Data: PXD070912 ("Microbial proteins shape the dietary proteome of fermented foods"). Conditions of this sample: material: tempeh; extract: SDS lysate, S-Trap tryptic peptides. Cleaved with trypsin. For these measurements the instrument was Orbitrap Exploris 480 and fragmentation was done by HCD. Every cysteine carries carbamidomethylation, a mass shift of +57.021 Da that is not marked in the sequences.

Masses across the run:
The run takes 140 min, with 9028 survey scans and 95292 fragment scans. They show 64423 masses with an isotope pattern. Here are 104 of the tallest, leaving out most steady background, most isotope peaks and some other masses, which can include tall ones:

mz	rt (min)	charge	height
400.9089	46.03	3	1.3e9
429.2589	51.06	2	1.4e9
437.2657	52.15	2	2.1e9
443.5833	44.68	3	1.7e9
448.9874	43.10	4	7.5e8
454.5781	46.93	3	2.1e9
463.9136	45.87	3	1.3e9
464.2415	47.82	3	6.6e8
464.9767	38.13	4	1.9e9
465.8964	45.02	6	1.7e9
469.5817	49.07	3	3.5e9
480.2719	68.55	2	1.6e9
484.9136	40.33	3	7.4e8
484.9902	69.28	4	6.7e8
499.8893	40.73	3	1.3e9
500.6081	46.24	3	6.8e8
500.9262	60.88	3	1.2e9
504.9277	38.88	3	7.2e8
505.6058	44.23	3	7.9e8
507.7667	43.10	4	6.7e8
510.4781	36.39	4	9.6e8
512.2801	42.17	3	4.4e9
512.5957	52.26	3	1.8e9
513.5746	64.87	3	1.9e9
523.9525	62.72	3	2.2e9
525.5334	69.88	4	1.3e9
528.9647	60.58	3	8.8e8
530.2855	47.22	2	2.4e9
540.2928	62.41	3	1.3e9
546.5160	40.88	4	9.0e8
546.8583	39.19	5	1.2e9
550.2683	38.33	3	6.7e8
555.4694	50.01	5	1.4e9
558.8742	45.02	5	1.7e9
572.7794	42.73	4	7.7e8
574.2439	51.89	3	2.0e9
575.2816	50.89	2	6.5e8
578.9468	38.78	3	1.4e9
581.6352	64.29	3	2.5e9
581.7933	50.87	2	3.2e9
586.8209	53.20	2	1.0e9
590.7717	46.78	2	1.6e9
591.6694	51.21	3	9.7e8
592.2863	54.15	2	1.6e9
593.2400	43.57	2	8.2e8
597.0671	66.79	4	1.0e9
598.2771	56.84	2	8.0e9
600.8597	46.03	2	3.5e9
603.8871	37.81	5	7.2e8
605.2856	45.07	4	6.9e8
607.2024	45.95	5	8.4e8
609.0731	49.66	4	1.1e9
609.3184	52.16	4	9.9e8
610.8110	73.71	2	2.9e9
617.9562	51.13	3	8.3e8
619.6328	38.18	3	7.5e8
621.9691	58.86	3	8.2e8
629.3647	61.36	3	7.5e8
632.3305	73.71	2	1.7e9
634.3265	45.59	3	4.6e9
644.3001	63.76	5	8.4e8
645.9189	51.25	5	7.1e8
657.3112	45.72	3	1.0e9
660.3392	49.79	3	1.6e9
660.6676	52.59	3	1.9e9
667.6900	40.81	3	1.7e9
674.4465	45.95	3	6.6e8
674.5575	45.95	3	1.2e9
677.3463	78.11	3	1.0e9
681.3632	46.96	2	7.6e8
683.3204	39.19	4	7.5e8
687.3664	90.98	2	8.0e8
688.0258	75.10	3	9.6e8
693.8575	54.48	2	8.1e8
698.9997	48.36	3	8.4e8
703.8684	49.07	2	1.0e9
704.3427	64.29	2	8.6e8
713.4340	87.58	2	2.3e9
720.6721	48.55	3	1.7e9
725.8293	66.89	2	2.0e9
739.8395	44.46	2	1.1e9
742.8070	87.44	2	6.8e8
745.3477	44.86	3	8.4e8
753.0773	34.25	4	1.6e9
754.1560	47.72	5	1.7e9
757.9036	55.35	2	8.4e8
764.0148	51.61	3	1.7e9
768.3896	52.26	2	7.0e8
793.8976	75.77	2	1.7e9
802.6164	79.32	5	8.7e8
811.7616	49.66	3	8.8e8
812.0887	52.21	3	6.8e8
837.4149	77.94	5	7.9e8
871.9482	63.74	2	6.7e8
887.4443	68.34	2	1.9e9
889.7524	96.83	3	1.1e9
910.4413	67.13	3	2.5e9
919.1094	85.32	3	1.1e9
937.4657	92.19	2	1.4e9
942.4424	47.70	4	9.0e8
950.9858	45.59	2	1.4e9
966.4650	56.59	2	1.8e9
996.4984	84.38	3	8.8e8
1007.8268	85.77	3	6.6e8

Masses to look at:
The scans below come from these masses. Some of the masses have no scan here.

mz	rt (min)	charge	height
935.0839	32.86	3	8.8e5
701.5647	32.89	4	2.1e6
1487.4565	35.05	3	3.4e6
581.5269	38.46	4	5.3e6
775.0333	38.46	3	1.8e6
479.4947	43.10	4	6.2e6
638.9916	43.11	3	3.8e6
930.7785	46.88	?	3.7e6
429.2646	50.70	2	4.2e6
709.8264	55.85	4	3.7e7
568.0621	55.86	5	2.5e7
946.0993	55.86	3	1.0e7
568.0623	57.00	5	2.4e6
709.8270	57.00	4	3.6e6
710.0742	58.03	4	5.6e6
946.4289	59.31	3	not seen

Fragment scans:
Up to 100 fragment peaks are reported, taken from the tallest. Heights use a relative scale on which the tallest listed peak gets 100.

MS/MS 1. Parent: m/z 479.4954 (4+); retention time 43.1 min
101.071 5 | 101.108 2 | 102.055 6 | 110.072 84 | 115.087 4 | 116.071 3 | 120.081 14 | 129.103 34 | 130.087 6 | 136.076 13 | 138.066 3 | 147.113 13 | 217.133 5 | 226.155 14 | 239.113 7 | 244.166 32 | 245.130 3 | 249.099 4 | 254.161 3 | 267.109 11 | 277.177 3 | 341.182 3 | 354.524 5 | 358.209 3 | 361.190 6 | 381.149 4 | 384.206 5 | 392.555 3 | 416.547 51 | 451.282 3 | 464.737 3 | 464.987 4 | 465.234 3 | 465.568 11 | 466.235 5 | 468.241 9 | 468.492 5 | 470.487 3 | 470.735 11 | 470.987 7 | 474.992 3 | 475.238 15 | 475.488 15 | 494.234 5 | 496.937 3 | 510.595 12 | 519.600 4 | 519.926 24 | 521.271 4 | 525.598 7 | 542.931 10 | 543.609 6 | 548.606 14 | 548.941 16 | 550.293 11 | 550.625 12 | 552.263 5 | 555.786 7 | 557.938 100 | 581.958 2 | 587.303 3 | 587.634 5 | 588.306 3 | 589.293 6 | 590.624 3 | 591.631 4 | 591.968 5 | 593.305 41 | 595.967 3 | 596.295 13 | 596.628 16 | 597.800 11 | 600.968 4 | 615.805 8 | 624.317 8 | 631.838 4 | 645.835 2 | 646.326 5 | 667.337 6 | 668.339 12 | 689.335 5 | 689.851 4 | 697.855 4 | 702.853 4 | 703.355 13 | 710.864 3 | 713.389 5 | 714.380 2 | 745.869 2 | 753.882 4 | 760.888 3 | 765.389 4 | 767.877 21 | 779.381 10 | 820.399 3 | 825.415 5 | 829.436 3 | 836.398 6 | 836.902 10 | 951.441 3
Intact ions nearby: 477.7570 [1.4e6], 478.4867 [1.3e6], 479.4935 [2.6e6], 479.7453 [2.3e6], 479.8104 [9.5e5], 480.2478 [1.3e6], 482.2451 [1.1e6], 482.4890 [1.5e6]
Sequence: HENIARPSRADFYNPK (confidence 99%)
Annotated peaks: 101.108 [immonium K]; 102.055 [immonium E]; 110.072 [immonium H]; 120.081 [immonium F]; 129.103 [y_1-H2O]; 130.087 [y_1-NH3]; 136.076 [immonium Y]; 147.113 [y_1]; 226.155 [y_2-H2O]; 239.113 [a_2]; 244.166 [y_2]; 249.099 [b_2-H2O]; 254.161 [RP internal]; 267.109 [b_2]; 341.182 [y_3-NH3]; 354.524 [b_9 3+]; 358.209 [y_3]; 361.190 [b_6 2+]; 381.149 [b_3]; 416.547 [b_11 3+]; 465.568 [b_12 3+]; 474.992 [p-H2O 4+]; 475.238 [p-NH3 4+]; 475.488 [p-NH3 4+ M+1]; 494.234 [b_4]; 519.926 [b_13 3+]; 521.271 [y_4]; 550.293 [y_14 3+]; 550.625 [y_14 3+ M+1]; 557.938 [b_14 3+]; 589.293 [y_10-NH3 2+]; 593.305 [y_15 3+]; 597.800 [y_10 2+]; 615.805 [b_11-NH3 2+]; 624.317 [b_11 2+]; 667.337 [y_11-NH3 2+]; 668.339 [y_5]; 689.335 [b_12-NH3 2+]; 697.855 [b_12 2+]; 702.853 [y_12-NH3 2+]; 703.355 [b_6-H2O]; 779.381 [b_13 2+]; 836.398 [b_14 2+]; 836.902 [b_14 2+ M+1]

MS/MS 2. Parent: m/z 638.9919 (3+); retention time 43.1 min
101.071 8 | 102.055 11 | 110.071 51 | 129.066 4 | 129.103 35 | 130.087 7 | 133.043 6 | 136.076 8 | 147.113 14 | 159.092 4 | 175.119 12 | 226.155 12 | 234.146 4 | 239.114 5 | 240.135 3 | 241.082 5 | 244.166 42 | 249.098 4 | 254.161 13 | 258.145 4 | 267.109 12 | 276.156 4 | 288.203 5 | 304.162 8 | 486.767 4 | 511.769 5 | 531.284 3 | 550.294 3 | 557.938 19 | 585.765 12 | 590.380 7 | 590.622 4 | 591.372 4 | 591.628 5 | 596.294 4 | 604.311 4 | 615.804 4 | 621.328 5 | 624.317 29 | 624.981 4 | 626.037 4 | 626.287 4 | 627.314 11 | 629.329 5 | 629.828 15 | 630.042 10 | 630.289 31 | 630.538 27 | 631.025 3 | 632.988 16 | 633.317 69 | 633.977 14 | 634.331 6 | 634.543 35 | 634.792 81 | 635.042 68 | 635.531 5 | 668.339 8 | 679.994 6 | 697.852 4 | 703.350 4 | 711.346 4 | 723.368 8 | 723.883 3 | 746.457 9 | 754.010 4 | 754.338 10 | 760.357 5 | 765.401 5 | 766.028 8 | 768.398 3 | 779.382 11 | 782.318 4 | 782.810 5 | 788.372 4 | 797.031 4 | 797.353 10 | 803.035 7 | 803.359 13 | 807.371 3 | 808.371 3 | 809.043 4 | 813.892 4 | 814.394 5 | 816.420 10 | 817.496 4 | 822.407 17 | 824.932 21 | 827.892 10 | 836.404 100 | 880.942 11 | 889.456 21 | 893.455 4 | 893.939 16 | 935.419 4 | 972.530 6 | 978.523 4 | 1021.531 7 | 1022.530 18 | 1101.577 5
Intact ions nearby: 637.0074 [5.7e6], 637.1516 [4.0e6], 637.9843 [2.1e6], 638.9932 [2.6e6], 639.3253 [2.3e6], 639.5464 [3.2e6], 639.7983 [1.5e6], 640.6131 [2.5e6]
Same neutral mass as scan 1, in a different charge state and at about the same time. Recurring here: that scan's b_11 2+, b_12 2+, b_13 2+, b_14 2+, y_1, y_2, y_5 and y_14 3+.
Sequence: HENIARPSRADFYNPK (confidence 99%)
Annotated peaks: 102.055 [immonium E]; 110.071 [immonium H]; 129.103 [y_1-H2O]; 130.087 [y_1-NH3]; 136.076 [immonium Y]; 147.113 [y_1]; 226.155 [y_2-H2O]; 239.114 [a_2]; 244.166 [y_2]; 249.098 [b_2-H2O]; 267.109 [b_2]; 531.284 [b_9 2+]; 550.294 [y_14 3+]; 615.804 [b_11-NH3 2+]; 624.317 [b_11 2+]; 632.988 [p-H2O 3+]; 633.317 [p-NH3 3+]; 668.339 [y_5]; 697.852 [b_12 2+]; 779.382 [b_13 2+]; 816.420 [y_14-NH3 2+]; 824.932 [y_14 2+]; 827.892 [b_14-NH3 2+]; 836.404 [b_14 2+]; 880.942 [y_15-NH3 2+]; 889.456 [y_15 2+]

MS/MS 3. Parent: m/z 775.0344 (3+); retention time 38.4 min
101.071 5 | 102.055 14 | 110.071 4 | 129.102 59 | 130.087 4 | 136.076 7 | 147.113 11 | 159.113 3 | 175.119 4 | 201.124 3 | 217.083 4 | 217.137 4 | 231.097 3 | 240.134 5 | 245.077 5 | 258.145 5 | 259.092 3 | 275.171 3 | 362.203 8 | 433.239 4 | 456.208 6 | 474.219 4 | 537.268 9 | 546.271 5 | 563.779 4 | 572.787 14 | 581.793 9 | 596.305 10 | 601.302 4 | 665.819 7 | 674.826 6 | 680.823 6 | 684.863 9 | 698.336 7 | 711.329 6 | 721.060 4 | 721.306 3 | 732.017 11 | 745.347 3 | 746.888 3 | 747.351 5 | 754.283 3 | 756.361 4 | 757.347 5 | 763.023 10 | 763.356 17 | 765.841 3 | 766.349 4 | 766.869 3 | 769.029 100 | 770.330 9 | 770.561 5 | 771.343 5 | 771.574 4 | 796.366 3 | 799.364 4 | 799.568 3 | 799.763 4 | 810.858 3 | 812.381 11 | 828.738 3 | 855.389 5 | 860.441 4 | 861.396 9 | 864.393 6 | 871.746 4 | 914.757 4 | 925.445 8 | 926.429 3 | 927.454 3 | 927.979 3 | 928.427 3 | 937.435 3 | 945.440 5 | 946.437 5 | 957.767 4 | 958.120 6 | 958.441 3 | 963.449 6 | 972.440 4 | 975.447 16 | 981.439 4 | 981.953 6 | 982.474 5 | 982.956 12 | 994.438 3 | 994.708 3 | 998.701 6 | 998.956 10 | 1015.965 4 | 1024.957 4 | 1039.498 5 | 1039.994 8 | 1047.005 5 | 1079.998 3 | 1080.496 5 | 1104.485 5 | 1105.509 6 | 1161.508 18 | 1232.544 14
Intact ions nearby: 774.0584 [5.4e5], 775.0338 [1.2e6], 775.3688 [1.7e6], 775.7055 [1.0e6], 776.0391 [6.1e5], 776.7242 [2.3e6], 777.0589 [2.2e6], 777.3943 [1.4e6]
Sequence: ETKDKTMEKAGEYTDYASQK (confidence 99%)
Annotated peaks: 101.071 [immonium Q]; 102.055 [a_1]; 129.102 [y_1-H2O]; 130.087 [y_1-NH3]; 136.076 [immonium Y]; 147.113 [y_1]; 217.083 [TD internal]; 231.097 [b_2]; 258.145 [y_2-NH3]; 275.171 [y_2]; 362.203 [y_3]; 433.239 [y_4]; 456.208 [b_4-H2O]; 474.219 [b_4]; 537.268 [b_9-H2O 2+]; 546.271 [b_9 2+]; 572.787 [b_10-H2O 2+]; 581.793 [b_10 2+]; 596.305 [y_5]; 601.302 [b_11-H2O 2+]; 665.819 [b_12-H2O 2+]; 674.826 [b_12 2+]; 680.823 [y_12 2+]; 698.336 [y_18 3+]; 711.329 [y_6]; 732.017 [y_19 3+]; 745.347 [y_13 2+]; 747.351 [b_13-H2O 2+]; 756.361 [b_13 2+]; 769.029 [p-H2O 3+]; 810.858 [y_14 2+]; 812.381 [y_7]; 855.389 [b_15-H2O 2+]; 861.396 [y_15 2+]; 864.393 [b_15 2+]; 925.445 [y_16 2+]; 945.440 [b_8-H2O]; 946.437 [b_8-NH3]; 963.449 [b_8]; 972.440 [b_17-H2O 2+]; 975.447 [y_8]; 981.439 [b_17 2+]; 982.956 [y_17 2+]; 1015.965 [b_18-H2O 2+]; 1024.957 [b_18 2+]; 1047.005 [y_18 2+]; 1079.998 [b_19-H2O 2+]; 1080.496 [b_19-NH3 2+]; 1104.485 [y_9]; 1161.508 [y_10]; 1232.544 [y_11]

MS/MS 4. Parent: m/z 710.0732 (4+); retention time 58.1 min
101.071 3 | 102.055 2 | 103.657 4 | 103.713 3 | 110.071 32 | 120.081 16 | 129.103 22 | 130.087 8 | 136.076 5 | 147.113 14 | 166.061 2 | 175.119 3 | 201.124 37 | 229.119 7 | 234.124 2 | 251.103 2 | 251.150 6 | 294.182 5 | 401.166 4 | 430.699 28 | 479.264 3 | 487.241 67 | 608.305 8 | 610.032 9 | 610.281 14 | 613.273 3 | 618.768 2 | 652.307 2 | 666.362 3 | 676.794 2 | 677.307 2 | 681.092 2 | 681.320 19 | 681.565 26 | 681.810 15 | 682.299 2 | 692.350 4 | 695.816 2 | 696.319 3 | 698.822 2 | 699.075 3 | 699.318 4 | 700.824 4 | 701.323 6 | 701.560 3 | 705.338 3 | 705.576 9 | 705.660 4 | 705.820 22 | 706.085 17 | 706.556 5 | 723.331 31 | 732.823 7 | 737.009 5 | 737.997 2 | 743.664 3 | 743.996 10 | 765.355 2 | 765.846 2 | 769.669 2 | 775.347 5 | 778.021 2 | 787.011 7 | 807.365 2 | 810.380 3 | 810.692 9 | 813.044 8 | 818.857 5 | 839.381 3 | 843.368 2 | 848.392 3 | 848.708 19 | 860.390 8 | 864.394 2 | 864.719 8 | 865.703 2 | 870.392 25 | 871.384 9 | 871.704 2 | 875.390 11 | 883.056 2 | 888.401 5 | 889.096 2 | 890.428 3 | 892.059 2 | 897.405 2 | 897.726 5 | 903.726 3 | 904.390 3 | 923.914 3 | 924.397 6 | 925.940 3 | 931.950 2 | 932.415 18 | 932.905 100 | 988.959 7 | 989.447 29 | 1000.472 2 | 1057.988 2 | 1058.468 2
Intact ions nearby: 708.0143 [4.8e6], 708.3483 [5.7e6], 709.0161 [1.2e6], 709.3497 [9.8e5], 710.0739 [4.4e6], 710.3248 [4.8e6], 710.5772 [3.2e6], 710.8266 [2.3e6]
Sequence: DIGDINRTN(+0.98)ERDEGYDLHDEANFK (confidence 50%); DIGDIN(+0.98)RTNERDEGYDLHDEANFK (confidence 45%)
The site of the modification is ambiguous.
Annotated peaks, assuming the first: 102.055 [immonium E]; 110.071 [immonium H]; 120.081 [immonium F]; 129.103 [y_1-H2O]; 130.087 [y_1-NH3]; 136.076 [immonium Y]; 147.113 [y_1]; 201.124 [a_2]; 229.119 [b_2]; 251.150 [LH internal]; 294.182 [y_2]; 401.166 [b_4]; 430.699 [y_7 2+]; 479.264 [y_4]; 487.241 [y_8 2+]; 608.305 [y_5]; 610.281 [b_6-H2O]; 613.273 [y_15 3+]; 681.320 [y_23 4+]; 681.565 [y_23 4+ M+1]; 681.810 [y_23 4+ M+2]; 700.824 [b_12 2+]; 701.323 [b_12 2+ M+1]; 705.576 [p-H2O 4+]; 705.660 [b_18 3+]; 705.820 [p-NH3 4+]; 723.331 [y_6]; 743.996 [b_19 3+]; 765.355 [b_13 2+]; 775.347 [y_19 3+]; 787.011 [b_20 3+]; 810.692 [b_21 3+]; 813.044 [y_20 3+]; 843.368 [y_7-NH3]; 848.708 [b_22 3+]; 860.390 [y_7]; 870.392 [y_22 3+]; 875.390 [b_15 2+]; 897.726 [b_23 3+]; 924.397 [b_16-NH3 2+]; 932.905 [b_16 2+]; 989.447 [b_17 2+]; 1000.472 [b_9]; 1057.988 [b_18 2+]

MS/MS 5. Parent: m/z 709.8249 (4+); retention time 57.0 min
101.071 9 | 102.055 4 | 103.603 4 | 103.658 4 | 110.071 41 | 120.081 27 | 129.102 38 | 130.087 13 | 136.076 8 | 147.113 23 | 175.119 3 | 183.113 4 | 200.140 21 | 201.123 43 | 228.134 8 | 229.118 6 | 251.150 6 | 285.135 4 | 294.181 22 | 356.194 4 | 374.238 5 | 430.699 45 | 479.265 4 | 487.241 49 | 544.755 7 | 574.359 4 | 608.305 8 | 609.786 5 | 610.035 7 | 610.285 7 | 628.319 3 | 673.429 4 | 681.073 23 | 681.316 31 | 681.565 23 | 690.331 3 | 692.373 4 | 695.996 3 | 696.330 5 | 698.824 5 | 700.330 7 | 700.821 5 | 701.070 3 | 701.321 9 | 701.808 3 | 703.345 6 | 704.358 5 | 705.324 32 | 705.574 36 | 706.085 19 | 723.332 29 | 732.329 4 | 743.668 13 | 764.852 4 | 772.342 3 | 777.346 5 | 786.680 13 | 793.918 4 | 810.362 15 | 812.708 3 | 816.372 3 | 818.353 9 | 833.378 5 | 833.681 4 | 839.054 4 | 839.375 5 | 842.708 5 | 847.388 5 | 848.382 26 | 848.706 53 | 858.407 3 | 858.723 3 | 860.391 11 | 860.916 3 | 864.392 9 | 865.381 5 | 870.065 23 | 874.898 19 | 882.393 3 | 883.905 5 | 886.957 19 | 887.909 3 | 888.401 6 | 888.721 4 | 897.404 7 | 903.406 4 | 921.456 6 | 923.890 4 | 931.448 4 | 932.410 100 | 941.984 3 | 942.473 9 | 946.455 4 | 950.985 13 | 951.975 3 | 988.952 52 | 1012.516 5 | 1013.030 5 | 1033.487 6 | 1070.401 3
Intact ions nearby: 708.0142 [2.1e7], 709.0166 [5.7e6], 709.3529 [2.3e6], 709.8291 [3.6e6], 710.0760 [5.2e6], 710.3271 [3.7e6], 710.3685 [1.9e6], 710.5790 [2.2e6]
Sequence: DIGDINRTNERDEGYDLHDEANFK (confidence 99%)
Annotated peaks: 102.055 [immonium E]; 110.071 [immonium H]; 120.081 [immonium F]; 129.102 [y_1-H2O]; 130.087 [y_1-NH3]; 136.076 [immonium Y]; 147.113 [y_1]; 200.140 [IN-CO internal]; 201.123 [a_2]; 228.134 [IN internal]; 229.118 [b_2]; 251.150 [LH internal]; 294.181 [y_2]; 430.699 [y_7 2+]; 479.265 [y_4]; 487.241 [y_8 2+]; 544.755 [y_9 2+]; 608.305 [y_5]; 610.285 [b_6-H2O]; 681.073 [y_23 4+]; 700.330 [b_12 2+]; 705.324 [b_18 3+]; 705.574 [p-NH3 4+]; 723.332 [y_6]; 743.668 [b_19 3+]; 764.852 [b_13 2+]; 786.680 [b_20 3+]; 810.362 [b_21 3+]; 812.708 [y_20 3+]; 860.391 [y_7]; 870.065 [y_22 3+]; 874.898 [b_15 2+]; 897.404 [b_23 3+]; 923.890 [b_16-NH3 2+]; 932.410 [b_16 2+]; 988.952 [b_17 2+]

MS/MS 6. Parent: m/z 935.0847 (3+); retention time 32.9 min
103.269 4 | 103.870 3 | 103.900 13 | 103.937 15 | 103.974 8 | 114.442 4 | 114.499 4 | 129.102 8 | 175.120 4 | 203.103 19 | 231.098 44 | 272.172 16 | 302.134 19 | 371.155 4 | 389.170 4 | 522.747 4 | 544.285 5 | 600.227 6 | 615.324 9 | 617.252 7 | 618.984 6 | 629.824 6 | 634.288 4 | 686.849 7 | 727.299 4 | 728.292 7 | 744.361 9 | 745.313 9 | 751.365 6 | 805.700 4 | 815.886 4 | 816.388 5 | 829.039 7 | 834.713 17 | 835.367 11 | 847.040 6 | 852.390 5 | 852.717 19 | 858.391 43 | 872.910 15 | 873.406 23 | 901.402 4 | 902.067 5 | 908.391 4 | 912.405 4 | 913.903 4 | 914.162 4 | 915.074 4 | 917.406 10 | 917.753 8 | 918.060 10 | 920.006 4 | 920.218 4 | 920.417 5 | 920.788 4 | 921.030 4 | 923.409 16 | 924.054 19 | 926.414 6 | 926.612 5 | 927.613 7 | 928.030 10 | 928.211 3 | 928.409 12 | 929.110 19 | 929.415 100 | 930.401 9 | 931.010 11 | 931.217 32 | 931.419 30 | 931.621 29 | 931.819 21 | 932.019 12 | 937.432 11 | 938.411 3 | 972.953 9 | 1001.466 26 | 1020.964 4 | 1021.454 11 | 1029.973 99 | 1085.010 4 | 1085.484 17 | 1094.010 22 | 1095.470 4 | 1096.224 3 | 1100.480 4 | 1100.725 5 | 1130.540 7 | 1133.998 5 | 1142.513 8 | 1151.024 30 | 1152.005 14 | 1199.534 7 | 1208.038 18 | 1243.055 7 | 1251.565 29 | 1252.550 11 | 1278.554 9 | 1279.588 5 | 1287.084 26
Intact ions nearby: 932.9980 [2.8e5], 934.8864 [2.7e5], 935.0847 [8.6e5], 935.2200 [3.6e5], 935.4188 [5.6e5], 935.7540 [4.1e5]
Sequence: TEASNNQGGAENEENKEKEEASNAPR (confidence 99%)
Annotated peaks: 175.120 [y_1]; 203.103 [a_2]; 231.098 [b_2]; 272.172 [y_2]; 302.134 [b_3]; 371.155 [b_4-H2O]; 389.170 [b_4]; 544.285 [y_5]; 600.227 [b_6-NH3]; 615.324 [y_6]; 617.252 [b_6]; 629.824 [y_11 2+]; 686.849 [y_12 2+]; 727.299 [b_7-H2O]; 728.292 [b_7-NH3]; 744.361 [y_7]; 745.313 [b_7]; 751.365 [y_13 2+]; 815.886 [y_14 2+]; 816.388 [y_14 2+ M+1]; 834.713 [y_23 3+]; 858.391 [y_24 3+]; 872.910 [y_15 2+]; 873.406 [y_8]; 901.402 [y_25 3+]; 929.415 [p-NH3 3+]; 930.401 [b_10]; 937.432 [y_16 2+]; 972.953 [y_17 2+]; 1001.466 [y_18 2+]; 1020.964 [y_19-H2O 2+]; 1021.454 [b_19-H2O 2+]; 1029.973 [y_19 2+]; 1085.010 [y_20-H2O 2+]; 1085.484 [y_20-NH3 2+]; 1094.010 [y_20 2+]; 1130.540 [y_10]; 1142.513 [y_21-NH3 2+]; 1151.024 [y_21 2+]; 1199.534 [y_22-NH3 2+]; 1208.038 [y_22 2+]; 1243.055 [y_23-NH3 2+]; 1251.565 [y_23 2+]; 1278.554 [y_24-NH3 2+]; 1287.084 [y_24 2+]

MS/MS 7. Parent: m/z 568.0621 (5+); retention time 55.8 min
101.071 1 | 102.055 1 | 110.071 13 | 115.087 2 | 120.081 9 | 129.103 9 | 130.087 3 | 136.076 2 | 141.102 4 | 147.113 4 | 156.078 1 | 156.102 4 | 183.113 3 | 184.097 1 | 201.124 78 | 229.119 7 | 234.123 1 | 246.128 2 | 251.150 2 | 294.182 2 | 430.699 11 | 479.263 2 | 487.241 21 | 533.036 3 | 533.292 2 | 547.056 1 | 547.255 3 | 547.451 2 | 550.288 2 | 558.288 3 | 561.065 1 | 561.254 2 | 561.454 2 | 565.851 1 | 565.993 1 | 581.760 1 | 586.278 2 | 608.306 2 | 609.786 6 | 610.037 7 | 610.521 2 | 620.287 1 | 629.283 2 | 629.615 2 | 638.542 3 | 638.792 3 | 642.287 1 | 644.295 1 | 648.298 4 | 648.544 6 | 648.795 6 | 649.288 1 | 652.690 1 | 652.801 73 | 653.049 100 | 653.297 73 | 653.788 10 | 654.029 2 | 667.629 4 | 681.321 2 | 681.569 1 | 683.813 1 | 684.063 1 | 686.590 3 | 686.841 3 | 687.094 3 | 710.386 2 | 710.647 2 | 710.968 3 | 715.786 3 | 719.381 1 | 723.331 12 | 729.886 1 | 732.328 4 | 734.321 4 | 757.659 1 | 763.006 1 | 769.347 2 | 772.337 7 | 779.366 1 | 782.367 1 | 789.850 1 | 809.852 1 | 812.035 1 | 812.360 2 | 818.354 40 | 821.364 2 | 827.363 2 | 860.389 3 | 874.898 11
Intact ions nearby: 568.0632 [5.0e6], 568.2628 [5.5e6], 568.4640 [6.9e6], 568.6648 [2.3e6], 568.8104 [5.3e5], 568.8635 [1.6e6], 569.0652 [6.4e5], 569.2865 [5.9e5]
Same neutral mass as scan 5, at another charge. The peaks in common include scan 5's y_1, y_2, y_4, y_5, y_6, y_7, y_7 2+ and y_8 2+.
Sequence: DIGDINRTNERDEGYDLHDEANFK (confidence 90%)
Annotated peaks: 102.055 [immonium E]; 110.071 [immonium H]; 120.081 [immonium F]; 129.103 [y_1-H2O]; 130.087 [y_1-NH3]; 136.076 [immonium Y]; 147.113 [y_1]; 201.124 [a_2]; 229.119 [b_2]; 294.182 [y_2]; 430.699 [y_7 2+]; 479.263 [y_4]; 487.241 [y_8 2+]; 608.306 [y_5]; 723.331 [y_6]; 860.389 [y_7]; 874.898 [b_15 2+]

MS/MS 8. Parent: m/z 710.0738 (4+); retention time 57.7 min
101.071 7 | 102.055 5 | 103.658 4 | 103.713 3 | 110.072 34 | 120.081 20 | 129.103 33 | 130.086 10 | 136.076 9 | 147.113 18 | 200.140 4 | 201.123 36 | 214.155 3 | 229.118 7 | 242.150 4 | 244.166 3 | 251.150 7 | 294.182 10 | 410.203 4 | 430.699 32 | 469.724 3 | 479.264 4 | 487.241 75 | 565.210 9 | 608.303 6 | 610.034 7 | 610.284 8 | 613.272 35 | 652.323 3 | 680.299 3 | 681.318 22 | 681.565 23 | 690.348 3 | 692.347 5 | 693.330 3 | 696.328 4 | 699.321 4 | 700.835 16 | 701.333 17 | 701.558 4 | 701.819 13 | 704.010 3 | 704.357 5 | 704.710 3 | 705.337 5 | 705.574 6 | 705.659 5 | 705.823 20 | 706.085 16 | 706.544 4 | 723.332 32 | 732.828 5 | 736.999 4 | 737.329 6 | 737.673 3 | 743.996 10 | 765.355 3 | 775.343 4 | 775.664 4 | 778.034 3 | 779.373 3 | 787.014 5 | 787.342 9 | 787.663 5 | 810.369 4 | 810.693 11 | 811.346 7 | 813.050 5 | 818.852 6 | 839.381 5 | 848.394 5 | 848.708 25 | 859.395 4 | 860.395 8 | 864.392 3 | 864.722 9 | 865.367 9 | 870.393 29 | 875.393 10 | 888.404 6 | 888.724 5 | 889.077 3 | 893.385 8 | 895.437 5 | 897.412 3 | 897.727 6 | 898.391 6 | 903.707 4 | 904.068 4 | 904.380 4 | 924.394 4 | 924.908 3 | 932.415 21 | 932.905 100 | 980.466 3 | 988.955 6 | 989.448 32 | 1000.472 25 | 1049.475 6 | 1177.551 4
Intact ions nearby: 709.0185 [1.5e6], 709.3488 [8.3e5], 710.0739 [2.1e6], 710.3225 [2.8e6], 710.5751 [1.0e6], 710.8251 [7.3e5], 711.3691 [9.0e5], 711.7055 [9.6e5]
Relative to scan 7, this peptide measures about 0.99 Da heavier. Shared peaks include that scan's y_1, y_2, y_4, y_5, y_6, y_7, y_7 2+ and y_8 2+. Moved by the same mass, divided by the ion's charge: scan 7's b_15 2+ to 875.393.
Sequence: DIGDINRTN(+0.98)ERDEGYDLHDEANFK (confidence 70%); DIGDIN(+0.98)RTNERDEGYDLHDEANFK (confidence 25%)
The site of the modification is ambiguous.
Annotated peaks, assuming the first: 102.055 [immonium E]; 110.072 [immonium H]; 120.081 [immonium F]; 129.103 [y_1-H2O]; 130.086 [y_1-NH3]; 136.076 [immonium Y]; 147.113 [y_1]; 201.123 [a_2]; 229.118 [b_2]; 251.150 [LH internal]; 294.182 [y_2]; 430.699 [y_7 2+]; 479.264 [y_4]; 487.241 [y_8 2+]; 608.303 [y_5]; 610.284 [b_6-H2O]; 613.272 [y_15 3+]; 681.318 [y_23 4+]; 681.565 [y_23 4+ M+1]; 700.835 [b_12 2+]; 701.333 [b_12 2+ M+1]; 705.574 [p-H2O 4+]; 705.659 [b_18 3+]; 705.823 [p-NH3 4+]; 723.332 [y_6]; 737.329 [y_18 3+]; 743.996 [b_19 3+]; 765.355 [b_13 2+]; 775.343 [y_19 3+]; 787.014 [b_20 3+]; 787.342 [b_20 3+ M+1]; 810.693 [b_21 3+]; 813.050 [y_20 3+]; 848.708 [b_22 3+]; 860.395 [y_7]; 870.393 [y_22 3+]; 875.393 [b_15 2+]; 897.727 [b_23 3+]; 924.394 [b_16-NH3 2+]; 932.905 [b_16 2+]; 989.448 [b_17 2+]; 1000.472 [b_9]; 1049.475 [b_18-NH3 2+]

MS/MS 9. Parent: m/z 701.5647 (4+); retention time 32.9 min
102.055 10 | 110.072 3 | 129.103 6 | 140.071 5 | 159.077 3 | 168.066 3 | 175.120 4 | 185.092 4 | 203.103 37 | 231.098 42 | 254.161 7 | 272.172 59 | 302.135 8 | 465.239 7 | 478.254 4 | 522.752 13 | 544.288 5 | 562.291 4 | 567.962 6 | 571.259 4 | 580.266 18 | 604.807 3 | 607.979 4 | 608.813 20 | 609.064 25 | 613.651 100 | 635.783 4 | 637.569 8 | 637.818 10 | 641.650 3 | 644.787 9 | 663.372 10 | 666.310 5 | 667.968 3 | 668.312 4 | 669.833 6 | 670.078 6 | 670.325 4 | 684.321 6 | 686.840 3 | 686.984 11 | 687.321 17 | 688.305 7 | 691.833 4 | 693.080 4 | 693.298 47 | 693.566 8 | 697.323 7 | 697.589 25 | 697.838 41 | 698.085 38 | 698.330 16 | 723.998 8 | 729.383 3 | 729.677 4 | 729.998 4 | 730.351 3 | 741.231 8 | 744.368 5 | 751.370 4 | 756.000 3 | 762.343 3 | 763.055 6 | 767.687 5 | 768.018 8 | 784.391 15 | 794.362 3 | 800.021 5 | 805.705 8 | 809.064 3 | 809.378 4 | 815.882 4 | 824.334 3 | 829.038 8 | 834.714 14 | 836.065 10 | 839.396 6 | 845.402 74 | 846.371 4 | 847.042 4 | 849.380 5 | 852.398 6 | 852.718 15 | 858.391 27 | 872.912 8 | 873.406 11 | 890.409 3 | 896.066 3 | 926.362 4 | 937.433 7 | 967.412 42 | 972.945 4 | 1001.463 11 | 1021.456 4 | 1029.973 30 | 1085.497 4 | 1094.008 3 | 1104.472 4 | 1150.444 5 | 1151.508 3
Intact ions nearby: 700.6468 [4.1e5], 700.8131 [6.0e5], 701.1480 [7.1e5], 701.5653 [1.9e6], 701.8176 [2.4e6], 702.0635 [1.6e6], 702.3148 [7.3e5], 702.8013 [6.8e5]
The same neutral mass as scan 6, in a different charge state and at about the same time. The peaks in common include scan 6's y_15 2+, y_16 2+, y_17 2+, y_18 2+, y_19 2+, y_20 2+, y_23 3+ and y_24 3+.
Sequence: TEASNNQGGAENEENKEKEEASNAPR (confidence 99%)
Annotated peaks: 102.055 [immonium E]; 175.120 [y_1]; 203.103 [a_2]; 231.098 [b_2]; 254.161 [y_2-H2O]; 272.172 [y_2]; 302.135 [b_3]; 544.288 [y_5]; 667.968 [y_18 3+]; 686.840 [y_12 2+]; 686.984 [y_19 3+]; 687.321 [y_19 3+ M+1]; 729.677 [y_20 3+]; 744.368 [y_7]; 751.370 [y_13 2+]; 767.687 [y_21 3+]; 768.018 [y_21 3+ M+1]; 805.705 [y_22 3+]; 815.882 [y_14 2+]; 834.714 [y_23 3+]; 858.391 [y_24 3+]; 872.912 [y_15 2+]; 873.406 [y_8]; 937.433 [y_16 2+]; 972.945 [y_17 2+]; 1001.463 [y_18 2+]; 1021.456 [b_19-H2O 2+]; 1029.973 [y_19 2+]; 1085.497 [y_20-NH3 2+]; 1094.008 [y_20 2+]

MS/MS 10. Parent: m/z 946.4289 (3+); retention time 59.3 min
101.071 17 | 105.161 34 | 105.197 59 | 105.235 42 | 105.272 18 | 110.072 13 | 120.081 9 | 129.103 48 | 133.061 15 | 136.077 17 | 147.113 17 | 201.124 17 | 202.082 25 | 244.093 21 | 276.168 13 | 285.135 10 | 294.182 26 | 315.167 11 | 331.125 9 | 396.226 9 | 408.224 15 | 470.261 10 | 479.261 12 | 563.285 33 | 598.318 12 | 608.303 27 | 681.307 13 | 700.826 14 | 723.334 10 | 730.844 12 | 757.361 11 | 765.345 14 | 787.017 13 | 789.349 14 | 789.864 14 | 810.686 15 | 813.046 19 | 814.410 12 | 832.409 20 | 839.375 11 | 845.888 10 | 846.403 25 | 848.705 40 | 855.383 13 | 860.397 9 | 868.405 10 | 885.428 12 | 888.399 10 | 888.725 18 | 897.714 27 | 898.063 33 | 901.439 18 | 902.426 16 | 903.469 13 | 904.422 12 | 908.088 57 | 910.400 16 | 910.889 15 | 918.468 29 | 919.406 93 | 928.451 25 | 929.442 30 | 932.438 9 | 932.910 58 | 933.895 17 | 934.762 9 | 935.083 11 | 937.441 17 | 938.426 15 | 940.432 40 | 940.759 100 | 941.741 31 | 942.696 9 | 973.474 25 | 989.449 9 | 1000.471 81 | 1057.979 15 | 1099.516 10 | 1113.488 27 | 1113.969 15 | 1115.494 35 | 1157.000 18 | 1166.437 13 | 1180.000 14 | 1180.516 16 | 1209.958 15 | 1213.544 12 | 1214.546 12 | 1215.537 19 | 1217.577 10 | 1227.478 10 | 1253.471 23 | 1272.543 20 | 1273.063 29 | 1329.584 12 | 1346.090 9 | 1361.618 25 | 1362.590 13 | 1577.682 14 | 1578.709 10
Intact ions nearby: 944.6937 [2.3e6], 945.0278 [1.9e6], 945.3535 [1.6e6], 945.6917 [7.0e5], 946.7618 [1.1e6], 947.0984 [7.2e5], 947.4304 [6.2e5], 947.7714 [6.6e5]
Compared with scan 7, this peptide measures about 0.99 Da heavier. The peaks in common include that scan's y_1, y_2, y_4, y_5, y_6 and y_7.
Sequence: DIGDINRTN(+0.98)ERDEGYDLHDEANFK (confidence 98%)
Annotated peaks: 110.072 [immonium H]; 120.081 [immonium F]; 129.103 [y_1-H2O]; 136.077 [immonium Y]; 147.113 [y_1]; 201.124 [a_2]; 294.182 [y_2]; 408.224 [y_3]; 479.261 [y_4]; 608.303 [y_5]; 700.826 [b_12 2+]; 723.334 [y_6]; 765.345 [b_13 2+]; 845.888 [y_14-H2O 2+]; 860.397 [y_7]; 868.405 [b_8-NH3]; 885.428 [b_8]; 908.088 [y_23 3+]; 910.400 [y_15-H2O 2+]; 910.889 [y_15-NH3 2+]; 919.406 [y_15 2+]; 932.910 [b_16 2+]; 940.432 [p-H2O 3+]; 940.759 [p-NH3 3+]; 973.474 [y_8]; 989.449 [b_17 2+]; 1000.471 [b_9]; 1057.979 [b_18 2+]; 1115.494 [b_19 2+]; 1180.000 [b_20 2+]; 1215.537 [b_21 2+]; 1272.543 [b_22 2+]; 1346.090 [b_23 2+]; 1361.618 [y_23 2+]

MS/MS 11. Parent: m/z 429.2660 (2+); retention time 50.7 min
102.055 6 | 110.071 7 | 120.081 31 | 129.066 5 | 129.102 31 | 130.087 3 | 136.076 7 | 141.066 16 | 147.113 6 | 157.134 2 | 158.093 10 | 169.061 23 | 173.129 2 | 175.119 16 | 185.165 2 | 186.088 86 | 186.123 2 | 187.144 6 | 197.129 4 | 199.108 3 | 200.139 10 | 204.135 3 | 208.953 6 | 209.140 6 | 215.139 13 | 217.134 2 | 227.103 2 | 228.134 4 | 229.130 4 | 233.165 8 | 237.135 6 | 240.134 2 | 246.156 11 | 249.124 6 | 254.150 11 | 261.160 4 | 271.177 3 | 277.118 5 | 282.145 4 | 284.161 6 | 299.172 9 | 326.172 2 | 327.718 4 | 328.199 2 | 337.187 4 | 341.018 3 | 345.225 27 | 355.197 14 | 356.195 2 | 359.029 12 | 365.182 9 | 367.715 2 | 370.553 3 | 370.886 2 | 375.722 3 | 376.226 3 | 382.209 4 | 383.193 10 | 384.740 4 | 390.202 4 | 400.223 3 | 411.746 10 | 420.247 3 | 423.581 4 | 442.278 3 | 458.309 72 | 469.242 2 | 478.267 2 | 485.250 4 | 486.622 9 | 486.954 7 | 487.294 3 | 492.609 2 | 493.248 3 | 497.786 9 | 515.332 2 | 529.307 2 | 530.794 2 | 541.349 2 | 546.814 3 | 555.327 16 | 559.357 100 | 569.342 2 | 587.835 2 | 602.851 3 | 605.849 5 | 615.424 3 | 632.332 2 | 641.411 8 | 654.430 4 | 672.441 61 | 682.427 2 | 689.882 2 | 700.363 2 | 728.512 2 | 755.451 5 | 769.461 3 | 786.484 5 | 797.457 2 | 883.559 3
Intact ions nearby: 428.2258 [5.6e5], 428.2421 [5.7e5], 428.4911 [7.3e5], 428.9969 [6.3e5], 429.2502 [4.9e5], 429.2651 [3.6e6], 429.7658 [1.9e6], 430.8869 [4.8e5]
Sequence: ANLTLVAR (confidence 99%)
Annotated peaks: 158.093 [a_2]; 169.061 [b_2-NH3]; 175.119 [y_1]; 186.088 [b_2]; 187.144 [LT-CO internal]; 197.129 [LT-H2O internal]; 200.139 [NL-CO internal]; 215.139 [LT internal]; 228.134 [NL internal]; 229.130 [y_2-NH3]; 246.156 [y_2]; 271.177 [a_3]; 282.145 [b_3-NH3]; 299.172 [b_3]; 327.718 [y_6-H2O 2+]; 328.199 [y_3-NH3]; 345.225 [y_3]; 382.209 [b_4-H2O]; 383.193 [b_4-NH3]; 384.740 [y_7-H2O 2+]; 400.223 [b_4]; 458.309 [y_4]; 541.349 [y_5-H2O]; 559.357 [y_5]; 654.430 [y_6-H2O]; 672.441 [y_6]; 769.461 [y_7-NH3]; 786.484 [y_7]

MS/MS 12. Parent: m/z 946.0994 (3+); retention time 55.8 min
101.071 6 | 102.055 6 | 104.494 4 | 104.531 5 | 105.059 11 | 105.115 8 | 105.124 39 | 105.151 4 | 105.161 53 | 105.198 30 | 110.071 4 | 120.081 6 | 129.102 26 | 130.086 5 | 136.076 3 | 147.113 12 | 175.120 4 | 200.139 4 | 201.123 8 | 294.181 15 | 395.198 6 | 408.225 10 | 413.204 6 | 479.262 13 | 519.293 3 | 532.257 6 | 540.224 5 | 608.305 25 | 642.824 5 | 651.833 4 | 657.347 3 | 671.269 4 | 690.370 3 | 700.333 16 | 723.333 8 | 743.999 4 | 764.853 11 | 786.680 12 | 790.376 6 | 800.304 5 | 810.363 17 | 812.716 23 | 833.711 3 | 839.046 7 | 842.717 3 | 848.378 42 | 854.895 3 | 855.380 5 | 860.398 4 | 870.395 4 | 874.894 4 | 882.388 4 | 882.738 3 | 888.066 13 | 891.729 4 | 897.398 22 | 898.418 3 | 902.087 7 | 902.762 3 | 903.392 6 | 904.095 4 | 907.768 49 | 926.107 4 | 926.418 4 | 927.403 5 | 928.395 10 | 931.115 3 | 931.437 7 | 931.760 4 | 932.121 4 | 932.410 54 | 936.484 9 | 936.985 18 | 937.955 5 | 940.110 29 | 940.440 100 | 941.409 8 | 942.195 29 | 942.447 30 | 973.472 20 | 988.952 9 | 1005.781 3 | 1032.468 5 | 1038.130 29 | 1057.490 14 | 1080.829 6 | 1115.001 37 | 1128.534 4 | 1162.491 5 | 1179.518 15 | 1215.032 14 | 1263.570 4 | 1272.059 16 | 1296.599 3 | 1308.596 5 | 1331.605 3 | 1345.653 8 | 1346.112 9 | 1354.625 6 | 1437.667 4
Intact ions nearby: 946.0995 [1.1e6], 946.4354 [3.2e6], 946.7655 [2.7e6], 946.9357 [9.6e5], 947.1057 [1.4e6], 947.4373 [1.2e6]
Same neutral mass as scan 7, at another charge and at about the same time. Recurring here: that scan's b_15 2+, y_1, y_2, y_4, y_5, y_6 and y_7.
Sequence: DIGDINRTNERDEGYDLHDEANFK (confidence 99%)
Annotated peaks: 102.055 [immonium E]; 110.071 [immonium H]; 120.081 [immonium F]; 129.102 [y_1-H2O]; 130.086 [y_1-NH3]; 136.076 [immonium Y]; 147.113 [y_1]; 201.123 [a_2]; 294.181 [y_2]; 408.225 [y_3]; 479.262 [y_4]; 608.305 [y_5]; 642.824 [b_11 2+]; 700.333 [b_12 2+]; 723.333 [y_6]; 764.853 [b_13 2+]; 854.895 [y_14 2+]; 860.398 [y_7]; 874.894 [b_15 2+]; 932.410 [b_16 2+]; 973.472 [y_8]; 988.952 [b_17 2+]; 1057.490 [b_18 2+]; 1115.001 [b_19 2+]; 1128.534 [b_10]; 1179.518 [b_20 2+]; 1215.032 [b_21 2+]; 1272.059 [b_22 2+]; 1308.596 [y_11]

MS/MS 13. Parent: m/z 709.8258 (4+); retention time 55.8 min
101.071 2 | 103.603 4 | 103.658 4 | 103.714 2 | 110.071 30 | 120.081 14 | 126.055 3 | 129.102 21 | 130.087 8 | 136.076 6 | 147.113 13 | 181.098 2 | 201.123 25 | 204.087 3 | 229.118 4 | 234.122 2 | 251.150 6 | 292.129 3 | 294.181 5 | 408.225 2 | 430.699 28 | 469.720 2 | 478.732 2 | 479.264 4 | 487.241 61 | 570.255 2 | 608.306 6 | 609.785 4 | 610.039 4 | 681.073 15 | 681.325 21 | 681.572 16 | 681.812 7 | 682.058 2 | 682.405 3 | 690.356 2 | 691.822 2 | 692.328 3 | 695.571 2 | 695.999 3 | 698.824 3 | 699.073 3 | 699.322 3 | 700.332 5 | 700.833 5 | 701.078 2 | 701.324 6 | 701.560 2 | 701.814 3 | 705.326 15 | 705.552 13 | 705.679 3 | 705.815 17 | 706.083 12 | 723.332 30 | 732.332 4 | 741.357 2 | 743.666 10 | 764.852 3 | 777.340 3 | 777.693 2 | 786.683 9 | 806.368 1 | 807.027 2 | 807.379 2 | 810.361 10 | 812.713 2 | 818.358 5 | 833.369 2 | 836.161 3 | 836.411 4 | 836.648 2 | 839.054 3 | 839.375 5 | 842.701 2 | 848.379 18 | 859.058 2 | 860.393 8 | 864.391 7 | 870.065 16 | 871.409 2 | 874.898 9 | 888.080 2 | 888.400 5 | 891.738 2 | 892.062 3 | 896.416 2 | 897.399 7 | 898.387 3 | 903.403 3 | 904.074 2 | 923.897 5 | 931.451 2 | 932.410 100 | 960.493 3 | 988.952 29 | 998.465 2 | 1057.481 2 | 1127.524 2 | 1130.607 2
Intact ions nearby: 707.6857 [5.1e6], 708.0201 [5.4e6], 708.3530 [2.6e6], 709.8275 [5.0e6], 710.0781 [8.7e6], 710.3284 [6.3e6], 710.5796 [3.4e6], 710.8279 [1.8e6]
The same neutral mass as scan 7, in a different charge state and at about the same time. The peaks in common include scan 7's y_1, y_2, y_4, y_5, y_6, y_7, y_7 2+ and y_8 2+.
Sequence: DIGDINRTNERDEGYDLHDEANFK (confidence 99%)
Annotated peaks: 110.071 [immonium H]; 120.081 [immonium F]; 129.102 [y_1-H2O]; 130.087 [y_1-NH3]; 136.076 [immonium Y]; 147.113 [y_1]; 201.123 [a_2]; 229.118 [b_2]; 251.150 [LH internal]; 294.181 [y_2]; 408.225 [y_3]; 430.699 [y_7 2+]; 478.732 [y_8-NH3 2+]; 479.264 [y_4]; 487.241 [y_8 2+]; 570.255 [y_14 3+]; 608.306 [y_5]; 681.073 [y_23 4+]; 681.325 [y_23 4+ M+1]; 681.572 [y_23 4+ M+2]; 691.822 [b_12-NH3 2+]; 692.328 [b_12-NH3 2+ M+1]; 700.332 [b_12 2+]; 700.833 [b_12 2+ M+1]; 705.326 [b_18 3+]; 723.332 [y_6]; 743.666 [b_19 3+]; 764.852 [b_13 2+]; 786.683 [b_20 3+]; 810.361 [b_21 3+]; 812.713 [y_20 3+]; 848.379 [b_22 3+]; 860.393 [y_7]; 870.065 [y_22 3+]; 874.898 [b_15 2+]; 897.399 [b_23 3+]; 923.897 [b_16-NH3 2+]; 932.410 [b_16 2+]; 988.952 [b_17 2+]; 1057.481 [b_18 2+]

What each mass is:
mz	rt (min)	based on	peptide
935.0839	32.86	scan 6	TEASNNQGGAENEENKEKEEASNAPR
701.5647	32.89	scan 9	TEASNNQGGAENEENKEKEEASNAPR
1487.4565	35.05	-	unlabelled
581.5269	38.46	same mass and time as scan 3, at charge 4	ETKDKTMEKAGEYTDYASQK
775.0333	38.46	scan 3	ETKDKTMEKAGEYTDYASQK
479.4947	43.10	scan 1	HENIARPSRADFYNPK
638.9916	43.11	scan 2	HENIARPSRADFYNPK
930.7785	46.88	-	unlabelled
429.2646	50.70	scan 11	ANLTLVAR
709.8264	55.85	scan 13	DIGDINRTNERDEGYDLHDEANFK
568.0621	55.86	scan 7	DIGDINRTNERDEGYDLHDEANFK
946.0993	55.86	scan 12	DIGDINRTNERDEGYDLHDEANFK
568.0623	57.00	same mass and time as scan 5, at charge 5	DIGDINRTNERDEGYDLHDEANFK
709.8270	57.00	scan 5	DIGDINRTNERDEGYDLHDEANFK
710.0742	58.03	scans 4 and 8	DIGDINRTN(+0.98)ERDEGYDLHDEANFK (site uncertain)
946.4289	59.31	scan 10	DIGDINRTN(+0.98)ERDEGYDLHDEANFK